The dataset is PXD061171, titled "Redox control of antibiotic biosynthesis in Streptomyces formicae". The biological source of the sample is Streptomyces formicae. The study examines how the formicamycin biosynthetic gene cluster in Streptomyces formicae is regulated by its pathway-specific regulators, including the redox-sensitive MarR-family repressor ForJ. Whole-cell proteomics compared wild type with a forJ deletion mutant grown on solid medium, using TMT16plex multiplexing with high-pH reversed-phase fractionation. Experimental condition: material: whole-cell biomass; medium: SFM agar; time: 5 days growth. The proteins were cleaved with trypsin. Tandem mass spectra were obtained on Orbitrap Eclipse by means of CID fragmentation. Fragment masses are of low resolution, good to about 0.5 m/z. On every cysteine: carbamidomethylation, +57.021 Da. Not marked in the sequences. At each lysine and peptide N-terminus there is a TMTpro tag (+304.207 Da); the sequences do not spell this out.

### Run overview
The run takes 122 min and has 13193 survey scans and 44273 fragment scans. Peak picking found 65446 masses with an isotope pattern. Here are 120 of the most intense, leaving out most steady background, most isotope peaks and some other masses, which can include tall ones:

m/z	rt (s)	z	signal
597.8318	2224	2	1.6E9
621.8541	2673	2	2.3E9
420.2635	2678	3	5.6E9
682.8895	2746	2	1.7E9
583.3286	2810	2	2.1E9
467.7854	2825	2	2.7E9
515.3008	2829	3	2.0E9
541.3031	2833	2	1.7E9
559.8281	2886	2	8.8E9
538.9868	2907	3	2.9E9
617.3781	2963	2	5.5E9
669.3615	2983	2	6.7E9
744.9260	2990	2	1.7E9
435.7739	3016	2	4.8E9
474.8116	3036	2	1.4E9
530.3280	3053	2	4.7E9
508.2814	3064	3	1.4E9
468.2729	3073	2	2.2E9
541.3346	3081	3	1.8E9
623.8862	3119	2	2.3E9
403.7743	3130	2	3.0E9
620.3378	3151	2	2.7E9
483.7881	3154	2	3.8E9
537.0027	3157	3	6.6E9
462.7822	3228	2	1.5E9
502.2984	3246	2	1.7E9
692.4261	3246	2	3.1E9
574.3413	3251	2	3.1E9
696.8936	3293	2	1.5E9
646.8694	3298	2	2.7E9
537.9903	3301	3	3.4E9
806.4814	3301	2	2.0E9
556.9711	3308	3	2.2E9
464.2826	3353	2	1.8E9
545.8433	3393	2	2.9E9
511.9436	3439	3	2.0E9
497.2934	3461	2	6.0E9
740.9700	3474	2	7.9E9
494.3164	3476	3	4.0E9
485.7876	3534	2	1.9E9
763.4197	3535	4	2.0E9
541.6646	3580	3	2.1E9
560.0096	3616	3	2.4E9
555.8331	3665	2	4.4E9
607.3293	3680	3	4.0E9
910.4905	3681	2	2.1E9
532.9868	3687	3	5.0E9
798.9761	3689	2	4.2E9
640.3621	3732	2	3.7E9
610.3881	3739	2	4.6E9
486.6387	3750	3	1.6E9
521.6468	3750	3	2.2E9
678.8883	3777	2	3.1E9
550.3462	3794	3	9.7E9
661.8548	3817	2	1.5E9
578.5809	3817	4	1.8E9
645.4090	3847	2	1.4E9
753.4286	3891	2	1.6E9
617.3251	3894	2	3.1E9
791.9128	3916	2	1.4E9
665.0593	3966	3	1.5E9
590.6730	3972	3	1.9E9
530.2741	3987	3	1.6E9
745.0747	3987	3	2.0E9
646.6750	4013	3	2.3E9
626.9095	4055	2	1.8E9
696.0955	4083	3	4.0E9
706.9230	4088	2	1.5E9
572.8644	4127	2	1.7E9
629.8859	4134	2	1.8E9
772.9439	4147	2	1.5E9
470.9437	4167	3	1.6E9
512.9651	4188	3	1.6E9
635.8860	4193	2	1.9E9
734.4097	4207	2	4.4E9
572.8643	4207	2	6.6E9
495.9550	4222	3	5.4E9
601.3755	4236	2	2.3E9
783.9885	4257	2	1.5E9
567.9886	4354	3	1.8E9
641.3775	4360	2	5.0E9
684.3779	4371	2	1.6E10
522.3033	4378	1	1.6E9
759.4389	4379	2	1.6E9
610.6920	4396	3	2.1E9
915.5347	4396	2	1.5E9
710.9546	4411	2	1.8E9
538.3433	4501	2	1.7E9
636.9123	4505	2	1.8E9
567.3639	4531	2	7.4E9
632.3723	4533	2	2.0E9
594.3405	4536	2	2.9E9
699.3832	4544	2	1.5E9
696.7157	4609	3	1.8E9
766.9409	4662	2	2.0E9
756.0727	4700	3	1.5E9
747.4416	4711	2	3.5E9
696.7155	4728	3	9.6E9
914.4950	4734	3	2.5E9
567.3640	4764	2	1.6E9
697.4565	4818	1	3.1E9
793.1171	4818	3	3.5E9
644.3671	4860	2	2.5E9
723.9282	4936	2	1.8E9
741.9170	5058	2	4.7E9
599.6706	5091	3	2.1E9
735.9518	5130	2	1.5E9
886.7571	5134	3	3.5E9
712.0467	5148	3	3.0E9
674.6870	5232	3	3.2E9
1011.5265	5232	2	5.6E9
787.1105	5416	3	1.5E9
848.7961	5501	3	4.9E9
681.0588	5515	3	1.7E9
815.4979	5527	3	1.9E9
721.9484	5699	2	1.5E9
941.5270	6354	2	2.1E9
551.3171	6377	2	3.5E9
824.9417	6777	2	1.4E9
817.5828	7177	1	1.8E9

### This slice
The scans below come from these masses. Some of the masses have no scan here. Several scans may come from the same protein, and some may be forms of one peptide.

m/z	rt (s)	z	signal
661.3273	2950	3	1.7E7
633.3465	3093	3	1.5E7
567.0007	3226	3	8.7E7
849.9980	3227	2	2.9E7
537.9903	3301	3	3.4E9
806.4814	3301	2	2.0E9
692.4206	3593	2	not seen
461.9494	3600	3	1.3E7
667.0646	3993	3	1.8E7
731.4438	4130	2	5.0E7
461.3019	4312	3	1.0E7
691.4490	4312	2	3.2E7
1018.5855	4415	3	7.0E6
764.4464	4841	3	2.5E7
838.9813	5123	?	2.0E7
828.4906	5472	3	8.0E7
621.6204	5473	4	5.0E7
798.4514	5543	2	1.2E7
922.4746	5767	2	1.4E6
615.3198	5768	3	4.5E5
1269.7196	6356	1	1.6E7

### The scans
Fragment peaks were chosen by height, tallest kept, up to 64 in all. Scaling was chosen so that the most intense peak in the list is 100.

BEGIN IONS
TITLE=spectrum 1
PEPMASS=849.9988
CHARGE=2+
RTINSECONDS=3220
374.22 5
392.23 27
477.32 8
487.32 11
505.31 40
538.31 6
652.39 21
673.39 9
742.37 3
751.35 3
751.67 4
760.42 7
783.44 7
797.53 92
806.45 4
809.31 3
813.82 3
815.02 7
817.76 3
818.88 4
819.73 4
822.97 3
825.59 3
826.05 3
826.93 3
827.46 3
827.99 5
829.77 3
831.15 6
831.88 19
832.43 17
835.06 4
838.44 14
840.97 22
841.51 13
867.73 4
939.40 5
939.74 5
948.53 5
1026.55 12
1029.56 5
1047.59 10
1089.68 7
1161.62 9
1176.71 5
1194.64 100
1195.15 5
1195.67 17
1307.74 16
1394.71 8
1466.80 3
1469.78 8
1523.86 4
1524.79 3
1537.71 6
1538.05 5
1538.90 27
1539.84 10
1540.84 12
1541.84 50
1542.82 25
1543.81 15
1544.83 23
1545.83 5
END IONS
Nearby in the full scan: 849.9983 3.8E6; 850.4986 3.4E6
Proposed sequence: SLPASTSVNKS, probability 99%
Protein: Uncharacterized protein (KY5_3090, A0A291Q967)
Matched peaks: 392.23 b1, 477.32 a2, 487.32 b2-H2O, 505.31 b2, 538.31 y2, 652.39 y3, 673.39 b4, 742.37 b5-H2O, 751.35 y4, 760.42 b5, 797.53 b10 2+, 838.44 y5, 840.97 parent-H2O 2+, 939.40 y6, 948.53 b7, 1026.55 y7, 1029.56 b8-H2O, 1047.59 b8, 1161.62 b9, 1176.71 y9-H2O, 1194.64 y9, 1307.74 y10

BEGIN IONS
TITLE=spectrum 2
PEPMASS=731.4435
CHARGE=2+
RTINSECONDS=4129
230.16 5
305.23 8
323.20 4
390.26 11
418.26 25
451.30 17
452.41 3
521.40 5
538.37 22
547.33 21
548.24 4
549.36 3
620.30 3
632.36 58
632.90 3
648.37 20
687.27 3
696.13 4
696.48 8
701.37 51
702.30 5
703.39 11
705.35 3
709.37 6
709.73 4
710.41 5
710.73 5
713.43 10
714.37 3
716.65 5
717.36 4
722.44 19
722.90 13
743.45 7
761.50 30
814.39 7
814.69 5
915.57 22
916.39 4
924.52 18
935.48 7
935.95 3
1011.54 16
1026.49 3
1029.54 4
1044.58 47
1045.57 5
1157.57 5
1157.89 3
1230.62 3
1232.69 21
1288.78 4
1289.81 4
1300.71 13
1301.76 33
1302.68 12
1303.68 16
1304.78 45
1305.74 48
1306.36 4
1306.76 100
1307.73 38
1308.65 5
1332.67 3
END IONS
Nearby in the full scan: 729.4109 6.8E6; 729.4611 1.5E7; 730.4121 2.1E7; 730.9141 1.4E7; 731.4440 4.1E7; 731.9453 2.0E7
Proposed sequence: IETIYSK, probability 99%
Protein: assimilatory sulfite reductase (ferredoxin) (J4032_10965, A0ABY3WN98)
Matched peaks: 390.26 a1, 418.26 b1, 451.30 y1, 452.41 y1 M+1, 521.40 y2-NH3, 538.37 y2, 547.33 b2, 548.24 b2 M+1, 620.30 a3, 648.37 b3, 701.37 y3, 702.30 y3 M+1, 722.44 parent-H2O 2+, 743.45 b4-H2O, 761.50 b4, 814.39 y4, 915.57 y5, 916.39 y5 M+1, 924.52 b5, 1011.54 b6, 1026.49 y6-H2O, 1044.58 y6, 1045.57 y6 M+1

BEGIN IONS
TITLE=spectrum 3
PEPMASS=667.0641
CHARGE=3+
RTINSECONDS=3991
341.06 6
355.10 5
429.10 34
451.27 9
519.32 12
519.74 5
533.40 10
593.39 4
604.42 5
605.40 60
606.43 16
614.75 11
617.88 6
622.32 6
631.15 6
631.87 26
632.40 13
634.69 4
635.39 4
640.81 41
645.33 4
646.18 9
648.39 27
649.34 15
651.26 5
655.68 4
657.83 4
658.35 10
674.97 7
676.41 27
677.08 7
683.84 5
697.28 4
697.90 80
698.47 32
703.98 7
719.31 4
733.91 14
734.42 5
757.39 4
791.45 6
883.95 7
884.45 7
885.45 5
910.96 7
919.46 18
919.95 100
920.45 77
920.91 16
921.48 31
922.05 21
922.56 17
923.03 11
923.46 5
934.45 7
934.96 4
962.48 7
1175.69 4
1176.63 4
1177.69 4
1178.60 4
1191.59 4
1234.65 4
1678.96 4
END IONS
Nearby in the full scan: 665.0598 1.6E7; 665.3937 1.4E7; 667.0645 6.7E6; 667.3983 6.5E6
Proposed sequence: LDDAGWKPGK, probability 99%
Protein: Nickel ABC transporter, periplasmic nickel-binding protein nikA2 (KY5_0784c, A0A291Q2H3)
Matched peaks: 451.27 y1, 519.32 y4 2+, 533.40 b2, 605.40 y3, 606.43 y3 M+1, 632.40 y6-NH3 2+ or y6-H2O 2+, 640.81 y6 2+, 648.39 b3, 649.34 b3 M+1, 676.41 y7 2+, 697.90 b7 2+, 719.31 b4, 733.91 y8 2+, 791.45 y9 2+, 962.48 b6

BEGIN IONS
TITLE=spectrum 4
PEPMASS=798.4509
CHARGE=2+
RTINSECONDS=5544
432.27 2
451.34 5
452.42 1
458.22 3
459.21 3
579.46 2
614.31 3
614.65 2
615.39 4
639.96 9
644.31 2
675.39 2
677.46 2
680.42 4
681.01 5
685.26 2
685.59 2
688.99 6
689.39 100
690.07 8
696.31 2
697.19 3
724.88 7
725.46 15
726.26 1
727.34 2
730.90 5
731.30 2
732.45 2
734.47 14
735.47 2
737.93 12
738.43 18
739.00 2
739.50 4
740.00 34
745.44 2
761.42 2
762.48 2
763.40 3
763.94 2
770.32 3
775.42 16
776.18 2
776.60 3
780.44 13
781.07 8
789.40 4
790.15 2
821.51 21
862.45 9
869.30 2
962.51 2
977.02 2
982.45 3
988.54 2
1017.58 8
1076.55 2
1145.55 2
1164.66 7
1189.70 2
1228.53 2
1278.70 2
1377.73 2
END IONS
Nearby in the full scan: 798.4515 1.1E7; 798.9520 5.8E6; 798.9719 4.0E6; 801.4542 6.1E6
Proposed sequence: SGATLSPVFNVTV, probability 99%
Protein: Uncharacterized protein (KY5_3090, A0A291Q967)
Matched peaks: 734.47 b5, 735.47 b5 M+1, 775.42 y7, 789.40 parent-H2O 2+, 821.51 b6, 862.45 y8, 1017.58 b8, 1164.66 b9, 1278.70 b10, 1377.73 b11

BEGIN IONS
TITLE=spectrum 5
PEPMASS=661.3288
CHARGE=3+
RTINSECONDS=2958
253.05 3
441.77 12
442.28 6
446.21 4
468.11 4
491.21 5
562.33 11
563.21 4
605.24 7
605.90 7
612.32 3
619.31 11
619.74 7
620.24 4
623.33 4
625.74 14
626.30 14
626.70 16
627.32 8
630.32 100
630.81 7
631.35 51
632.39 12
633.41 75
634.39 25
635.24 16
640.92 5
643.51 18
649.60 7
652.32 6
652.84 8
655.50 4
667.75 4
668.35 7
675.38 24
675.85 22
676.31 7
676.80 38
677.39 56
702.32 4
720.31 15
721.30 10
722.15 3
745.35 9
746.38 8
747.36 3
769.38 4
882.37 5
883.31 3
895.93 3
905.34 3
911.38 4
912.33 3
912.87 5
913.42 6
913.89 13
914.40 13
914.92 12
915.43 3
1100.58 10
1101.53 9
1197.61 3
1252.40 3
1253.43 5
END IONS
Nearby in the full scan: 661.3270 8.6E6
Proposed sequence: WAAPPSGEHDPSPSSR, probability 99%
Protein: Phosphodiesterase/alkaline phosphatase D (KY5_2416, A0A291Q7M6)
Matched peaks: 441.77 y8 2+, 446.21 y4, 491.21 b1, 562.33 b2, 563.21 b2 M+1, 612.32 y6-H2O, 619.31 b9 2+, 626.70 y12 2+, 630.32 y6, 633.41 b3, 634.39 b3 M+1, 675.38 y13 2+, 676.80 b10 2+, 745.35 y7, 882.37 y8, 914.40 b6, 1100.58 b8, 1101.53 b8 M+1

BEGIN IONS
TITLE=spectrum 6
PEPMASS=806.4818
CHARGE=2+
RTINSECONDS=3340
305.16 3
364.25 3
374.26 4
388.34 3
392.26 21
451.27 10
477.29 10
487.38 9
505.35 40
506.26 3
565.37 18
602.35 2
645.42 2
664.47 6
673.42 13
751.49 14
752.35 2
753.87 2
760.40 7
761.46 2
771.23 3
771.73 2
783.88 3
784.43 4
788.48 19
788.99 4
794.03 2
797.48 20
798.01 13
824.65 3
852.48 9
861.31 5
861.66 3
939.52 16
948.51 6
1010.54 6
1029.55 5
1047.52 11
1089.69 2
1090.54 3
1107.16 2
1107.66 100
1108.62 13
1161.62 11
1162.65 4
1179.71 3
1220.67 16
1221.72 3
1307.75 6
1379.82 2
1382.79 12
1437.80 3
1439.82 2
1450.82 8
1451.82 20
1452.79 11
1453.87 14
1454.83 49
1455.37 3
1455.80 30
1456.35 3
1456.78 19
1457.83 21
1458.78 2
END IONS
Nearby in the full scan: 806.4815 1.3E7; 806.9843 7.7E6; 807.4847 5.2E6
Relative to scan 1, the neutral mass is about 87.03 Da lighter. Recurring here: scan 1's b1, b2, b4, b5, b7, b8 and b9. Shifted by that mass: scan 1's y2 to 451.27 (y1 here), y3 to 565.37 (y2 here), y4 to 664.47 (y3 here), y5 to 751.49 (y4 here), y6 to 852.48 (y5 here).
Proposed sequence: SLPASTSVNK, probability 99%
Protein: Uncharacterized protein (KY5_3090, A0A291Q967)
Matched peaks: 364.25 a1, 392.26 b1, 451.27 y1, 477.29 a2, 487.38 b2-H2O, 505.35 b2, 506.26 b2 M+1, 565.37 y2, 602.35 b3, 645.42 a4, 664.47 y3, 673.42 b4, 751.49 y4, 752.35 y4 M+1, 760.40 b5, 761.46 b5 M+1, 797.48 parent-H2O 2+, 852.48 y5, 939.52 y6, 948.51 b7, 1010.54 y7, 1029.55 b8-H2O, 1047.52 b8, 1089.69 y8-H2O, 1090.54 y8-NH3, 1107.66 y8, 1108.62 y8 M+1, 1161.62 b9, 1162.65 b9 M+1, 1220.67 y9, 1221.72 y9 M+1

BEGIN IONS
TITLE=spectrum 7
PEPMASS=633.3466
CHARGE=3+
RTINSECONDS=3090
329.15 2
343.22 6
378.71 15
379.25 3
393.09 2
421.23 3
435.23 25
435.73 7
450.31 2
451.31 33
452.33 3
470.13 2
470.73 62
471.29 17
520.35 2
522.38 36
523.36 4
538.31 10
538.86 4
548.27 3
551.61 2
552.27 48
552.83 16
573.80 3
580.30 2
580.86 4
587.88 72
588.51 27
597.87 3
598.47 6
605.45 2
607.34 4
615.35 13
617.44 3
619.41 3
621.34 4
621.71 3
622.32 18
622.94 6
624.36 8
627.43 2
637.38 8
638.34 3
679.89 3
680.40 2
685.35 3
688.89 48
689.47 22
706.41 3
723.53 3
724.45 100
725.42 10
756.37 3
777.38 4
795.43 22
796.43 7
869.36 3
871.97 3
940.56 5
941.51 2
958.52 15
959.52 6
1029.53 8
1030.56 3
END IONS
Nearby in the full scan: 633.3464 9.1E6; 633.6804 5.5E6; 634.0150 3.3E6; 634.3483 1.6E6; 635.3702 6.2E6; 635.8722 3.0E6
Proposed sequence: QDHALAYASDAK, probability 99%
Protein: Nickel ABC transporter, periplasmic nickel-binding protein nikA2 (KY5_0784c, A0A291Q2H3)
Matched peaks: 343.22 b3 2+, 378.71 b4 2+, 435.23 b5 2+, 451.31 y1, 452.33 y1 M+1, 470.73 b6 2+, 520.35 a2, 522.38 y2, 523.36 y2 M+1, 548.27 b2, 552.27 b7 2+, 587.88 b8 2+, 607.34 y9 2+, 619.41 y3-H2O, 622.32 b9-H2O 2+, 637.38 y3, 638.34 y3 M+1, 685.35 b3, 688.89 b10 2+, 706.41 y4-H2O, 724.45 y4, 725.42 y4 M+1, 756.37 b4, 795.43 y5, 796.43 y5 M+1, 940.56 b6, 941.51 b6 M+1, 958.52 y6, 959.52 y6 M+1, 1029.53 y7, 1030.56 y7 M+1

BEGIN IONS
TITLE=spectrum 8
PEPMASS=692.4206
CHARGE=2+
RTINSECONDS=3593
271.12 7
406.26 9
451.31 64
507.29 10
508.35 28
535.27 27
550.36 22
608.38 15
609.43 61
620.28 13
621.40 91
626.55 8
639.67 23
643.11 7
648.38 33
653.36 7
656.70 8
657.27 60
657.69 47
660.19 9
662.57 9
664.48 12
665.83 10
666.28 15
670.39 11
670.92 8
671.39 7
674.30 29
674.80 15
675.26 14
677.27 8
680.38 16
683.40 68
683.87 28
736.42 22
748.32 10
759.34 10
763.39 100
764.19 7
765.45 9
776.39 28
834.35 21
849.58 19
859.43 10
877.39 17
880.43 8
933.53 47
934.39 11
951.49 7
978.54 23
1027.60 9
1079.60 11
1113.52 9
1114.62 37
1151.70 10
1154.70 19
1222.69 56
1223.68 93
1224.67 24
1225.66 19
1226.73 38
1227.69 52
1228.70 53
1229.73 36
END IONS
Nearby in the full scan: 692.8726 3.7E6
Proposed sequence: TELDAVK, probability 99%
Protein: Nickel ABC transporter, periplasmic nickel-binding protein nikA2 (KY5_0784c, A0A291Q2H3)
Matched peaks: 406.26 b1, 451.31 y1, 507.29 a2, 535.27 b2, 550.36 y2, 620.28 a3, 621.40 y3, 648.38 b3, 683.40 parent-H2O 2+, 736.42 y4, 763.39 b4, 764.19 b4 M+1, 834.35 b5, 849.58 y5, 933.53 b6, 934.39 b6 M+1, 978.54 y6

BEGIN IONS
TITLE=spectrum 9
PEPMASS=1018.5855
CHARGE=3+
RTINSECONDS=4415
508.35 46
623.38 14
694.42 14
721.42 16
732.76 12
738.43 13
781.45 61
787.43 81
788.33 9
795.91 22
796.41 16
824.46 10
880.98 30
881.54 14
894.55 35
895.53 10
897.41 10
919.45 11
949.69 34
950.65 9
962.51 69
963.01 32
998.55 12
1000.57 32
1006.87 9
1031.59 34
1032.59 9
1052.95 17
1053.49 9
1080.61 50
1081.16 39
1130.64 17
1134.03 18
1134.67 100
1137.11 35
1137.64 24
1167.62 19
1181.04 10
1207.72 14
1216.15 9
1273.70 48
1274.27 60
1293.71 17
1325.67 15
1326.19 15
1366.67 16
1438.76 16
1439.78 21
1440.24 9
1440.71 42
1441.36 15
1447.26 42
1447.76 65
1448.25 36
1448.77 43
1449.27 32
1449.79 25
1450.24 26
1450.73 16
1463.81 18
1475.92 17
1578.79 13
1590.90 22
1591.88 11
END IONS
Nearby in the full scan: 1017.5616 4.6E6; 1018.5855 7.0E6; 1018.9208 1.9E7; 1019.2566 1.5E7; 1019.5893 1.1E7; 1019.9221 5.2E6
Proposed sequence: VIKPGGTVDDGIYVHLSADGK, probability 99%
Protein: Uncharacterized protein (KY5_3090, A0A291Q967)
Matched peaks: 508.35 y2, 623.38 y3, 694.42 y4, 732.76 y11 2+, 738.43 b9 2+, 781.45 y5, 795.91 b10 2+, 824.46 b11 2+, 880.98 b12 2+, 894.55 y6, 895.53 y6 M+1, 897.41 y14 2+, 949.69 b3, 950.65 b3 M+1, 962.51 b13 2+, 1031.59 y7, 1032.59 y7 M+1, 1052.95 y18 2+, 1080.61 b15 2+, 1130.64 y8, 1137.11 b16 2+, 1181.04 b17 2+, 1216.15 b18 2+, 1273.70 b19 2+, 1293.71 y9, 1326.19 y20 2+, 1463.81 y11, 1475.92 b9, 1578.79 y12, 1590.90 b10, 1591.88 b10 M+1

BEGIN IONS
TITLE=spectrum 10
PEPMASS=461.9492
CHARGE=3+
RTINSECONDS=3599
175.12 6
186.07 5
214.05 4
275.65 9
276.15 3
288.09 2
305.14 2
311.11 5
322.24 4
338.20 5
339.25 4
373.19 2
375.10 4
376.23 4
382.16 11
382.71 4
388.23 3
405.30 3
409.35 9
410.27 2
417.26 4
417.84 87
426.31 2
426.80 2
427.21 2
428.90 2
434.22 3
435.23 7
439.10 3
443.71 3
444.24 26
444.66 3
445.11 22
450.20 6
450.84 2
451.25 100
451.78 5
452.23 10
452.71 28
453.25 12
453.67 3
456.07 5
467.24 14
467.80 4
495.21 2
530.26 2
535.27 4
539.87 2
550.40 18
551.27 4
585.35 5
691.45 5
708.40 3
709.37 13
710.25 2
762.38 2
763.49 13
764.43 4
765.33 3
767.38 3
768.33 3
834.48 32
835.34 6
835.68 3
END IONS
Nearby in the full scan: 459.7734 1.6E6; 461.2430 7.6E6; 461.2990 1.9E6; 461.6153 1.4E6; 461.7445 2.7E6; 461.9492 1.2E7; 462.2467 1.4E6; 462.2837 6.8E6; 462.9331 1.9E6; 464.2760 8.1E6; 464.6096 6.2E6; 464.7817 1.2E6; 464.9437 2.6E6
The same neutral mass as scan 8, in a different charge state and at about the same time. The peaks in common include scan 8's b2, b4, b5, y1 and y2.
Proposed sequence: TELDAVK, probability 90%
Protein: Nickel ABC transporter, periplasmic nickel-binding protein nikA2 (KY5_0784c, A0A291Q2H3)
Matched peaks: 275.65 y2 2+, 382.16 b4 2+, 417.84 b5 2+, 451.25 y1, 467.24 b6 2+, 535.27 b2, 550.40 y2, 551.27 y2 M+1, 763.49 b4, 764.43 b4 M+1, 834.48 b5, 835.34 b5 M+1

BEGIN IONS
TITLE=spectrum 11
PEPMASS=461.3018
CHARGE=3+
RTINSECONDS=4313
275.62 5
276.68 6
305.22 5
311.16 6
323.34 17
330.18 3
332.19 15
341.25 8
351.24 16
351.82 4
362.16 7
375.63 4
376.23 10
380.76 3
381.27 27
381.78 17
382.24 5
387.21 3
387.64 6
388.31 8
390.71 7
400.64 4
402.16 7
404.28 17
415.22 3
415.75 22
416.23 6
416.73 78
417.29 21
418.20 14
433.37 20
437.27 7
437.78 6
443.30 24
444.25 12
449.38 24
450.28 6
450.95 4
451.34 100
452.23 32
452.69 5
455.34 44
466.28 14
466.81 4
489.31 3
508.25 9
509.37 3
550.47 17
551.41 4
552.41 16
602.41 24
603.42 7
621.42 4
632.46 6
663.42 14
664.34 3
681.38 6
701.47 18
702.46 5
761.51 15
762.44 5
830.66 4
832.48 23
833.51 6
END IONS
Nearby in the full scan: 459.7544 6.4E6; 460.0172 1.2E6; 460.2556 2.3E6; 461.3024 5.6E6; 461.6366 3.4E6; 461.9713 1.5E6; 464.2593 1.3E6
Proposed sequence: LAIVETK, probability 99%
Protein: assimilatory sulfite reductase (ferredoxin) (J4032_10965, A0ABY3WN98)
Matched peaks: 351.24 b4 2+, 381.78 y4-H2O 2+, 390.71 y4 2+, 415.75 b5 2+, 433.37 y1-H2O, 451.34 y1, 452.23 y1 M+1, 455.34 parent-H2O 3+, 466.28 b6 2+, 489.31 b2, 552.41 y2, 602.41 b3, 603.42 b3 M+1, 663.42 y3-H2O, 681.38 y3, 701.47 b4, 702.46 b4 M+1, 830.66 b5

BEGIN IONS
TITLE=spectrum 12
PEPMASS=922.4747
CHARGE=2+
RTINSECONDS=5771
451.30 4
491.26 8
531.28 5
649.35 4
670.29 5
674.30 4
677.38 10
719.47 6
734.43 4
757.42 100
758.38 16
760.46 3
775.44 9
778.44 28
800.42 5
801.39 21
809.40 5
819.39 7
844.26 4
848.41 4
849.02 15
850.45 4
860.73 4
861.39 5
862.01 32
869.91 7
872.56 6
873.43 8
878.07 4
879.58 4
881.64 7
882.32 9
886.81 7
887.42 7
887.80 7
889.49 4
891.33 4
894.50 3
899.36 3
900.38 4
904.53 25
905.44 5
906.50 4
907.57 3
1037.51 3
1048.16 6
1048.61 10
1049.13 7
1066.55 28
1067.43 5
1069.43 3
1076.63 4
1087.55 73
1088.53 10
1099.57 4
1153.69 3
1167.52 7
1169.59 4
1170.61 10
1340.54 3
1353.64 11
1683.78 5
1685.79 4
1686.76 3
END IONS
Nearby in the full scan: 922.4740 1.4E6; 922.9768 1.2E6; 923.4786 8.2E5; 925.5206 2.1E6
Proposed sequence: WWTPPDPELGWR, probability 99%
Protein: asparagine synthase (glutamine-hydrolyzing) (KY5_7284c, A0A291QL59)
Matched peaks: 491.26 b1, 531.28 y4, 649.35 a2, 677.38 b2, 757.42 y6, 758.38 y6 M+1, 760.46 b3-H2O, 778.44 b3, 872.56 y7, 1048.61 y9-H2O, 1066.55 y9, 1067.43 y9 M+1, 1087.55 b6, 1088.53 b6 M+1, 1167.52 y10, 1353.64 y11

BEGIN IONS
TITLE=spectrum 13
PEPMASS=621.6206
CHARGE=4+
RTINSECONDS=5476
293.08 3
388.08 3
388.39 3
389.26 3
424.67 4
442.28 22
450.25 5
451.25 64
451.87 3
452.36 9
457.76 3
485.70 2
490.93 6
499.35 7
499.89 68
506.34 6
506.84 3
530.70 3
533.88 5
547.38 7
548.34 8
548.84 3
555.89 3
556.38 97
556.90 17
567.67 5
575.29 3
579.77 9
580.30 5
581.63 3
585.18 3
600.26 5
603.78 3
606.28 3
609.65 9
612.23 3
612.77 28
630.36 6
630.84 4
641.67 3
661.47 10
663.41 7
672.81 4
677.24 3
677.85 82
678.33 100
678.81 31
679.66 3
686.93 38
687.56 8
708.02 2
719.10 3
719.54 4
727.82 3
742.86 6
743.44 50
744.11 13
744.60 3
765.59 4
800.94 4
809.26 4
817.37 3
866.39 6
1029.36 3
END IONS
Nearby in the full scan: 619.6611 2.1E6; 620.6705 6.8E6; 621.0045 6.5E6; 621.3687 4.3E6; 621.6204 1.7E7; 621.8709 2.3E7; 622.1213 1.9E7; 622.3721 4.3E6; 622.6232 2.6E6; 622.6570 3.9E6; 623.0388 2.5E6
Proposed sequence: DVVFTYETILDKK, probability 99%
Protein: Nickel ABC transporter, periplasmic nickel-binding protein nikA2 (KY5_0784c, A0A291Q2H3)
Matched peaks: 442.28 y2 2+, 451.25 y1, 499.89 y3 2+, 556.38 y4 2+, 579.77 b7 2+, 612.77 y5 2+, 663.41 y6 2+, 677.85 b9-H2O 2+, 686.93 b9 2+, 743.44 b10 2+, 765.59 b4

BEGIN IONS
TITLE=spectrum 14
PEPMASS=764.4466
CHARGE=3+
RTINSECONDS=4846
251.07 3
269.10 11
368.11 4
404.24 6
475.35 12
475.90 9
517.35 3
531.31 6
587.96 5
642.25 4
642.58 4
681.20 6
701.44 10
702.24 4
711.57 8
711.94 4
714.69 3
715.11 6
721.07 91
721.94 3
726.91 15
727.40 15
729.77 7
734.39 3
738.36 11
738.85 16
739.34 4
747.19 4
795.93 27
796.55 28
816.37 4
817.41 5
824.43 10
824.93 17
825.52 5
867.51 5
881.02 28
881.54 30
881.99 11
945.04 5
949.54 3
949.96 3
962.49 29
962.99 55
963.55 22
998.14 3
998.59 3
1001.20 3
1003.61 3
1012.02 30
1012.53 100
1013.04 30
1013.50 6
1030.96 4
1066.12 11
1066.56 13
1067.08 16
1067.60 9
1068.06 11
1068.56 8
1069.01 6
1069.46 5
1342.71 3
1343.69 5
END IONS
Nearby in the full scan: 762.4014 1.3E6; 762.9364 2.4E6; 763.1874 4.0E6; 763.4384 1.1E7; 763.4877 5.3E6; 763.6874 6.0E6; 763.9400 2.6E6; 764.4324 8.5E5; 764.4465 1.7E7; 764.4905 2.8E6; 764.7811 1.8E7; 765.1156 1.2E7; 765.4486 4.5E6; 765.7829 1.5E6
Against scan 9, this peptide measures about 762.42 Da lighter. The peaks in common include scan 9's b3, b9 2+, b10 2+, b11 2+, b12 2+ and b13 2+. Moved by the same mass: scan 9's y7 to 269.10 (y2 here), y8 to 368.11 (y3 here), y9 to 531.31 (y4 here), y11 to 701.44 (y6 here), y12 to 816.37 (y7 here).
Proposed sequence: VIKPGGTVDDGIYVHL, probability 99%
Protein: Uncharacterized protein (KY5_3090, A0A291Q967)
Matched peaks: 251.07 y2-H2O, 269.10 y2, 368.11 y3, 404.24 b1, 475.35 b3 2+, 517.35 b2, 531.31 y4, 681.20 b8 2+, 701.44 y6, 721.07 b15 3+, 738.85 b9 2+, 795.93 b10 2+, 816.37 y7, 824.93 b11 2+, 881.02 b12 2+, 949.54 b3, 962.99 b13 2+, 1012.53 b14 2+, 1342.71 y13

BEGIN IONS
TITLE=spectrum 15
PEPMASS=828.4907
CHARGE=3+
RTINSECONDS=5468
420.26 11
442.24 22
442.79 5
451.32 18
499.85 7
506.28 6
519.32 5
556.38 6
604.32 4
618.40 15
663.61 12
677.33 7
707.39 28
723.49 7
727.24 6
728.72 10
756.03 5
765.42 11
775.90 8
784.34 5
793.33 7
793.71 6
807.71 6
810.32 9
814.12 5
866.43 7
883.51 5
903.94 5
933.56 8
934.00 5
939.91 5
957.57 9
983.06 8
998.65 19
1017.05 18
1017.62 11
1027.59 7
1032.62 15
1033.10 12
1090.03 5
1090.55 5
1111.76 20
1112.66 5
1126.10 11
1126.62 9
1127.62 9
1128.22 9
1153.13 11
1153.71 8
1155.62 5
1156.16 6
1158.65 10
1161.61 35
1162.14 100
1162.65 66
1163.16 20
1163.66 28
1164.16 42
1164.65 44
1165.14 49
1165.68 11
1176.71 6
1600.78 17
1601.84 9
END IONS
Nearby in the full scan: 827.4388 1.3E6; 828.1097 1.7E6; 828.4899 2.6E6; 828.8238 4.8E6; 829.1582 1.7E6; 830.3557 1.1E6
Same neutral mass as scan 13, at another charge and at about the same time. The peaks in common include scan 13's b4, y1, y3 2+, y4 2+ and y6 2+.
Proposed sequence: DVVFTYETILDKK, probability 99%
Protein: Nickel ABC transporter, periplasmic nickel-binding protein nikA2 (KY5_0784c, A0A291Q2H3)
Matched peaks: 420.26 b1, 451.32 y1, 499.85 y3 2+, 506.28 b6-H2O 2+, 519.32 b2, 556.38 y4 2+, 618.40 b3, 663.61 y6 2+, 765.42 b4, 866.43 b5, 883.51 y2, 933.56 y10 2+, 983.06 y11 2+, 998.65 y3, 1017.05 b12 2+, 1032.62 y12 2+, 1111.76 y4, 1112.66 y4 M+1, 1158.65 b7, 1600.78 b11, 1601.84 b11 M+1

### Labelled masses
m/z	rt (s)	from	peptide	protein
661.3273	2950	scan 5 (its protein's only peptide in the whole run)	WAAPPSGEHDPSPSSR	Phosphodiesterase/alkaline phosphatase D (A0A291Q7M6) (rests on one peptide)
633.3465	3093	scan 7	QDHALAYASDAK	Nickel ABC transporter, periplasmic nickel-binding protein nikA2 (A0A291Q2H3)
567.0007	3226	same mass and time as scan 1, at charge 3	SLPASTSVNKS	Uncharacterized protein (A0A291Q967)
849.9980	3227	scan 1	SLPASTSVNKS	Uncharacterized protein (A0A291Q967)
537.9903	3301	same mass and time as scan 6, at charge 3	SLPASTSVNK	Uncharacterized protein (A0A291Q967)
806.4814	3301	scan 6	SLPASTSVNK	Uncharacterized protein (A0A291Q967)
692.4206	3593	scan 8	TELDAVK	Nickel ABC transporter, periplasmic nickel-binding protein nikA2 (A0A291Q2H3)
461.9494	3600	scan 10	TELDAVK	Nickel ABC transporter, periplasmic nickel-binding protein nikA2 (A0A291Q2H3)
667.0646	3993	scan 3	LDDAGWKPGK	Nickel ABC transporter, periplasmic nickel-binding protein nikA2 (A0A291Q2H3)
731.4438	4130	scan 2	IETIYSK	assimilatory sulfite reductase (ferredoxin) (A0ABY3WN98)
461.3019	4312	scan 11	LAIVETK	assimilatory sulfite reductase (ferredoxin) (A0ABY3WN98)
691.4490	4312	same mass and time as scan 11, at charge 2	LAIVETK	assimilatory sulfite reductase (ferredoxin) (A0ABY3WN98)
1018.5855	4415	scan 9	VIKPGGTVDDGIYVHLSADGK	Uncharacterized protein (A0A291Q967)
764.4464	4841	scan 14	VIKPGGTVDDGIYVHL	Uncharacterized protein (A0A291Q967)
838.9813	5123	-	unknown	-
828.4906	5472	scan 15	DVVFTYETILDKK	Nickel ABC transporter, periplasmic nickel-binding protein nikA2 (A0A291Q2H3)
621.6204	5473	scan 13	DVVFTYETILDKK	Nickel ABC transporter, periplasmic nickel-binding protein nikA2 (A0A291Q2H3)
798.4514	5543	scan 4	SGATLSPVFNVTV	Uncharacterized protein (A0A291Q967)
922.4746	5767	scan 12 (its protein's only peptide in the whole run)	WWTPPDPELGWR	asparagine synthase (glutamine-hydrolyzing) (A0A291QL59) (rests on one peptide)
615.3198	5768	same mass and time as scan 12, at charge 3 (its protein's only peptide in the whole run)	WWTPPDPELGWR	asparagine synthase (glutamine-hydrolyzing) (A0A291QL59) (rests on one peptide)
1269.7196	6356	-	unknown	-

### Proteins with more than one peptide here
- Scans 1, 4, 6, 9 and 14: 5 peptides of Uncharacterized protein (KY5_3090, A0A291Q967). These scans cover residues 75-95, 176-186 and 207-219 of its 220 residues.
- Scans 2 and 11: 2 peptides of assimilatory sulfite reductase (ferredoxin) (J4032_10965, A0ABY3WN98). These scans cover residues 53-59 and 439-445 of its 565 residues.
- Scans 3, 7, 8, 10, 13 and 15: 4 peptides of Nickel ABC transporter, periplasmic nickel-binding protein nikA2 (KY5_0784c, A0A291Q2H3). These scans cover residues 117-129, 136-142, 345-354 and 379-390 of its 531 residues.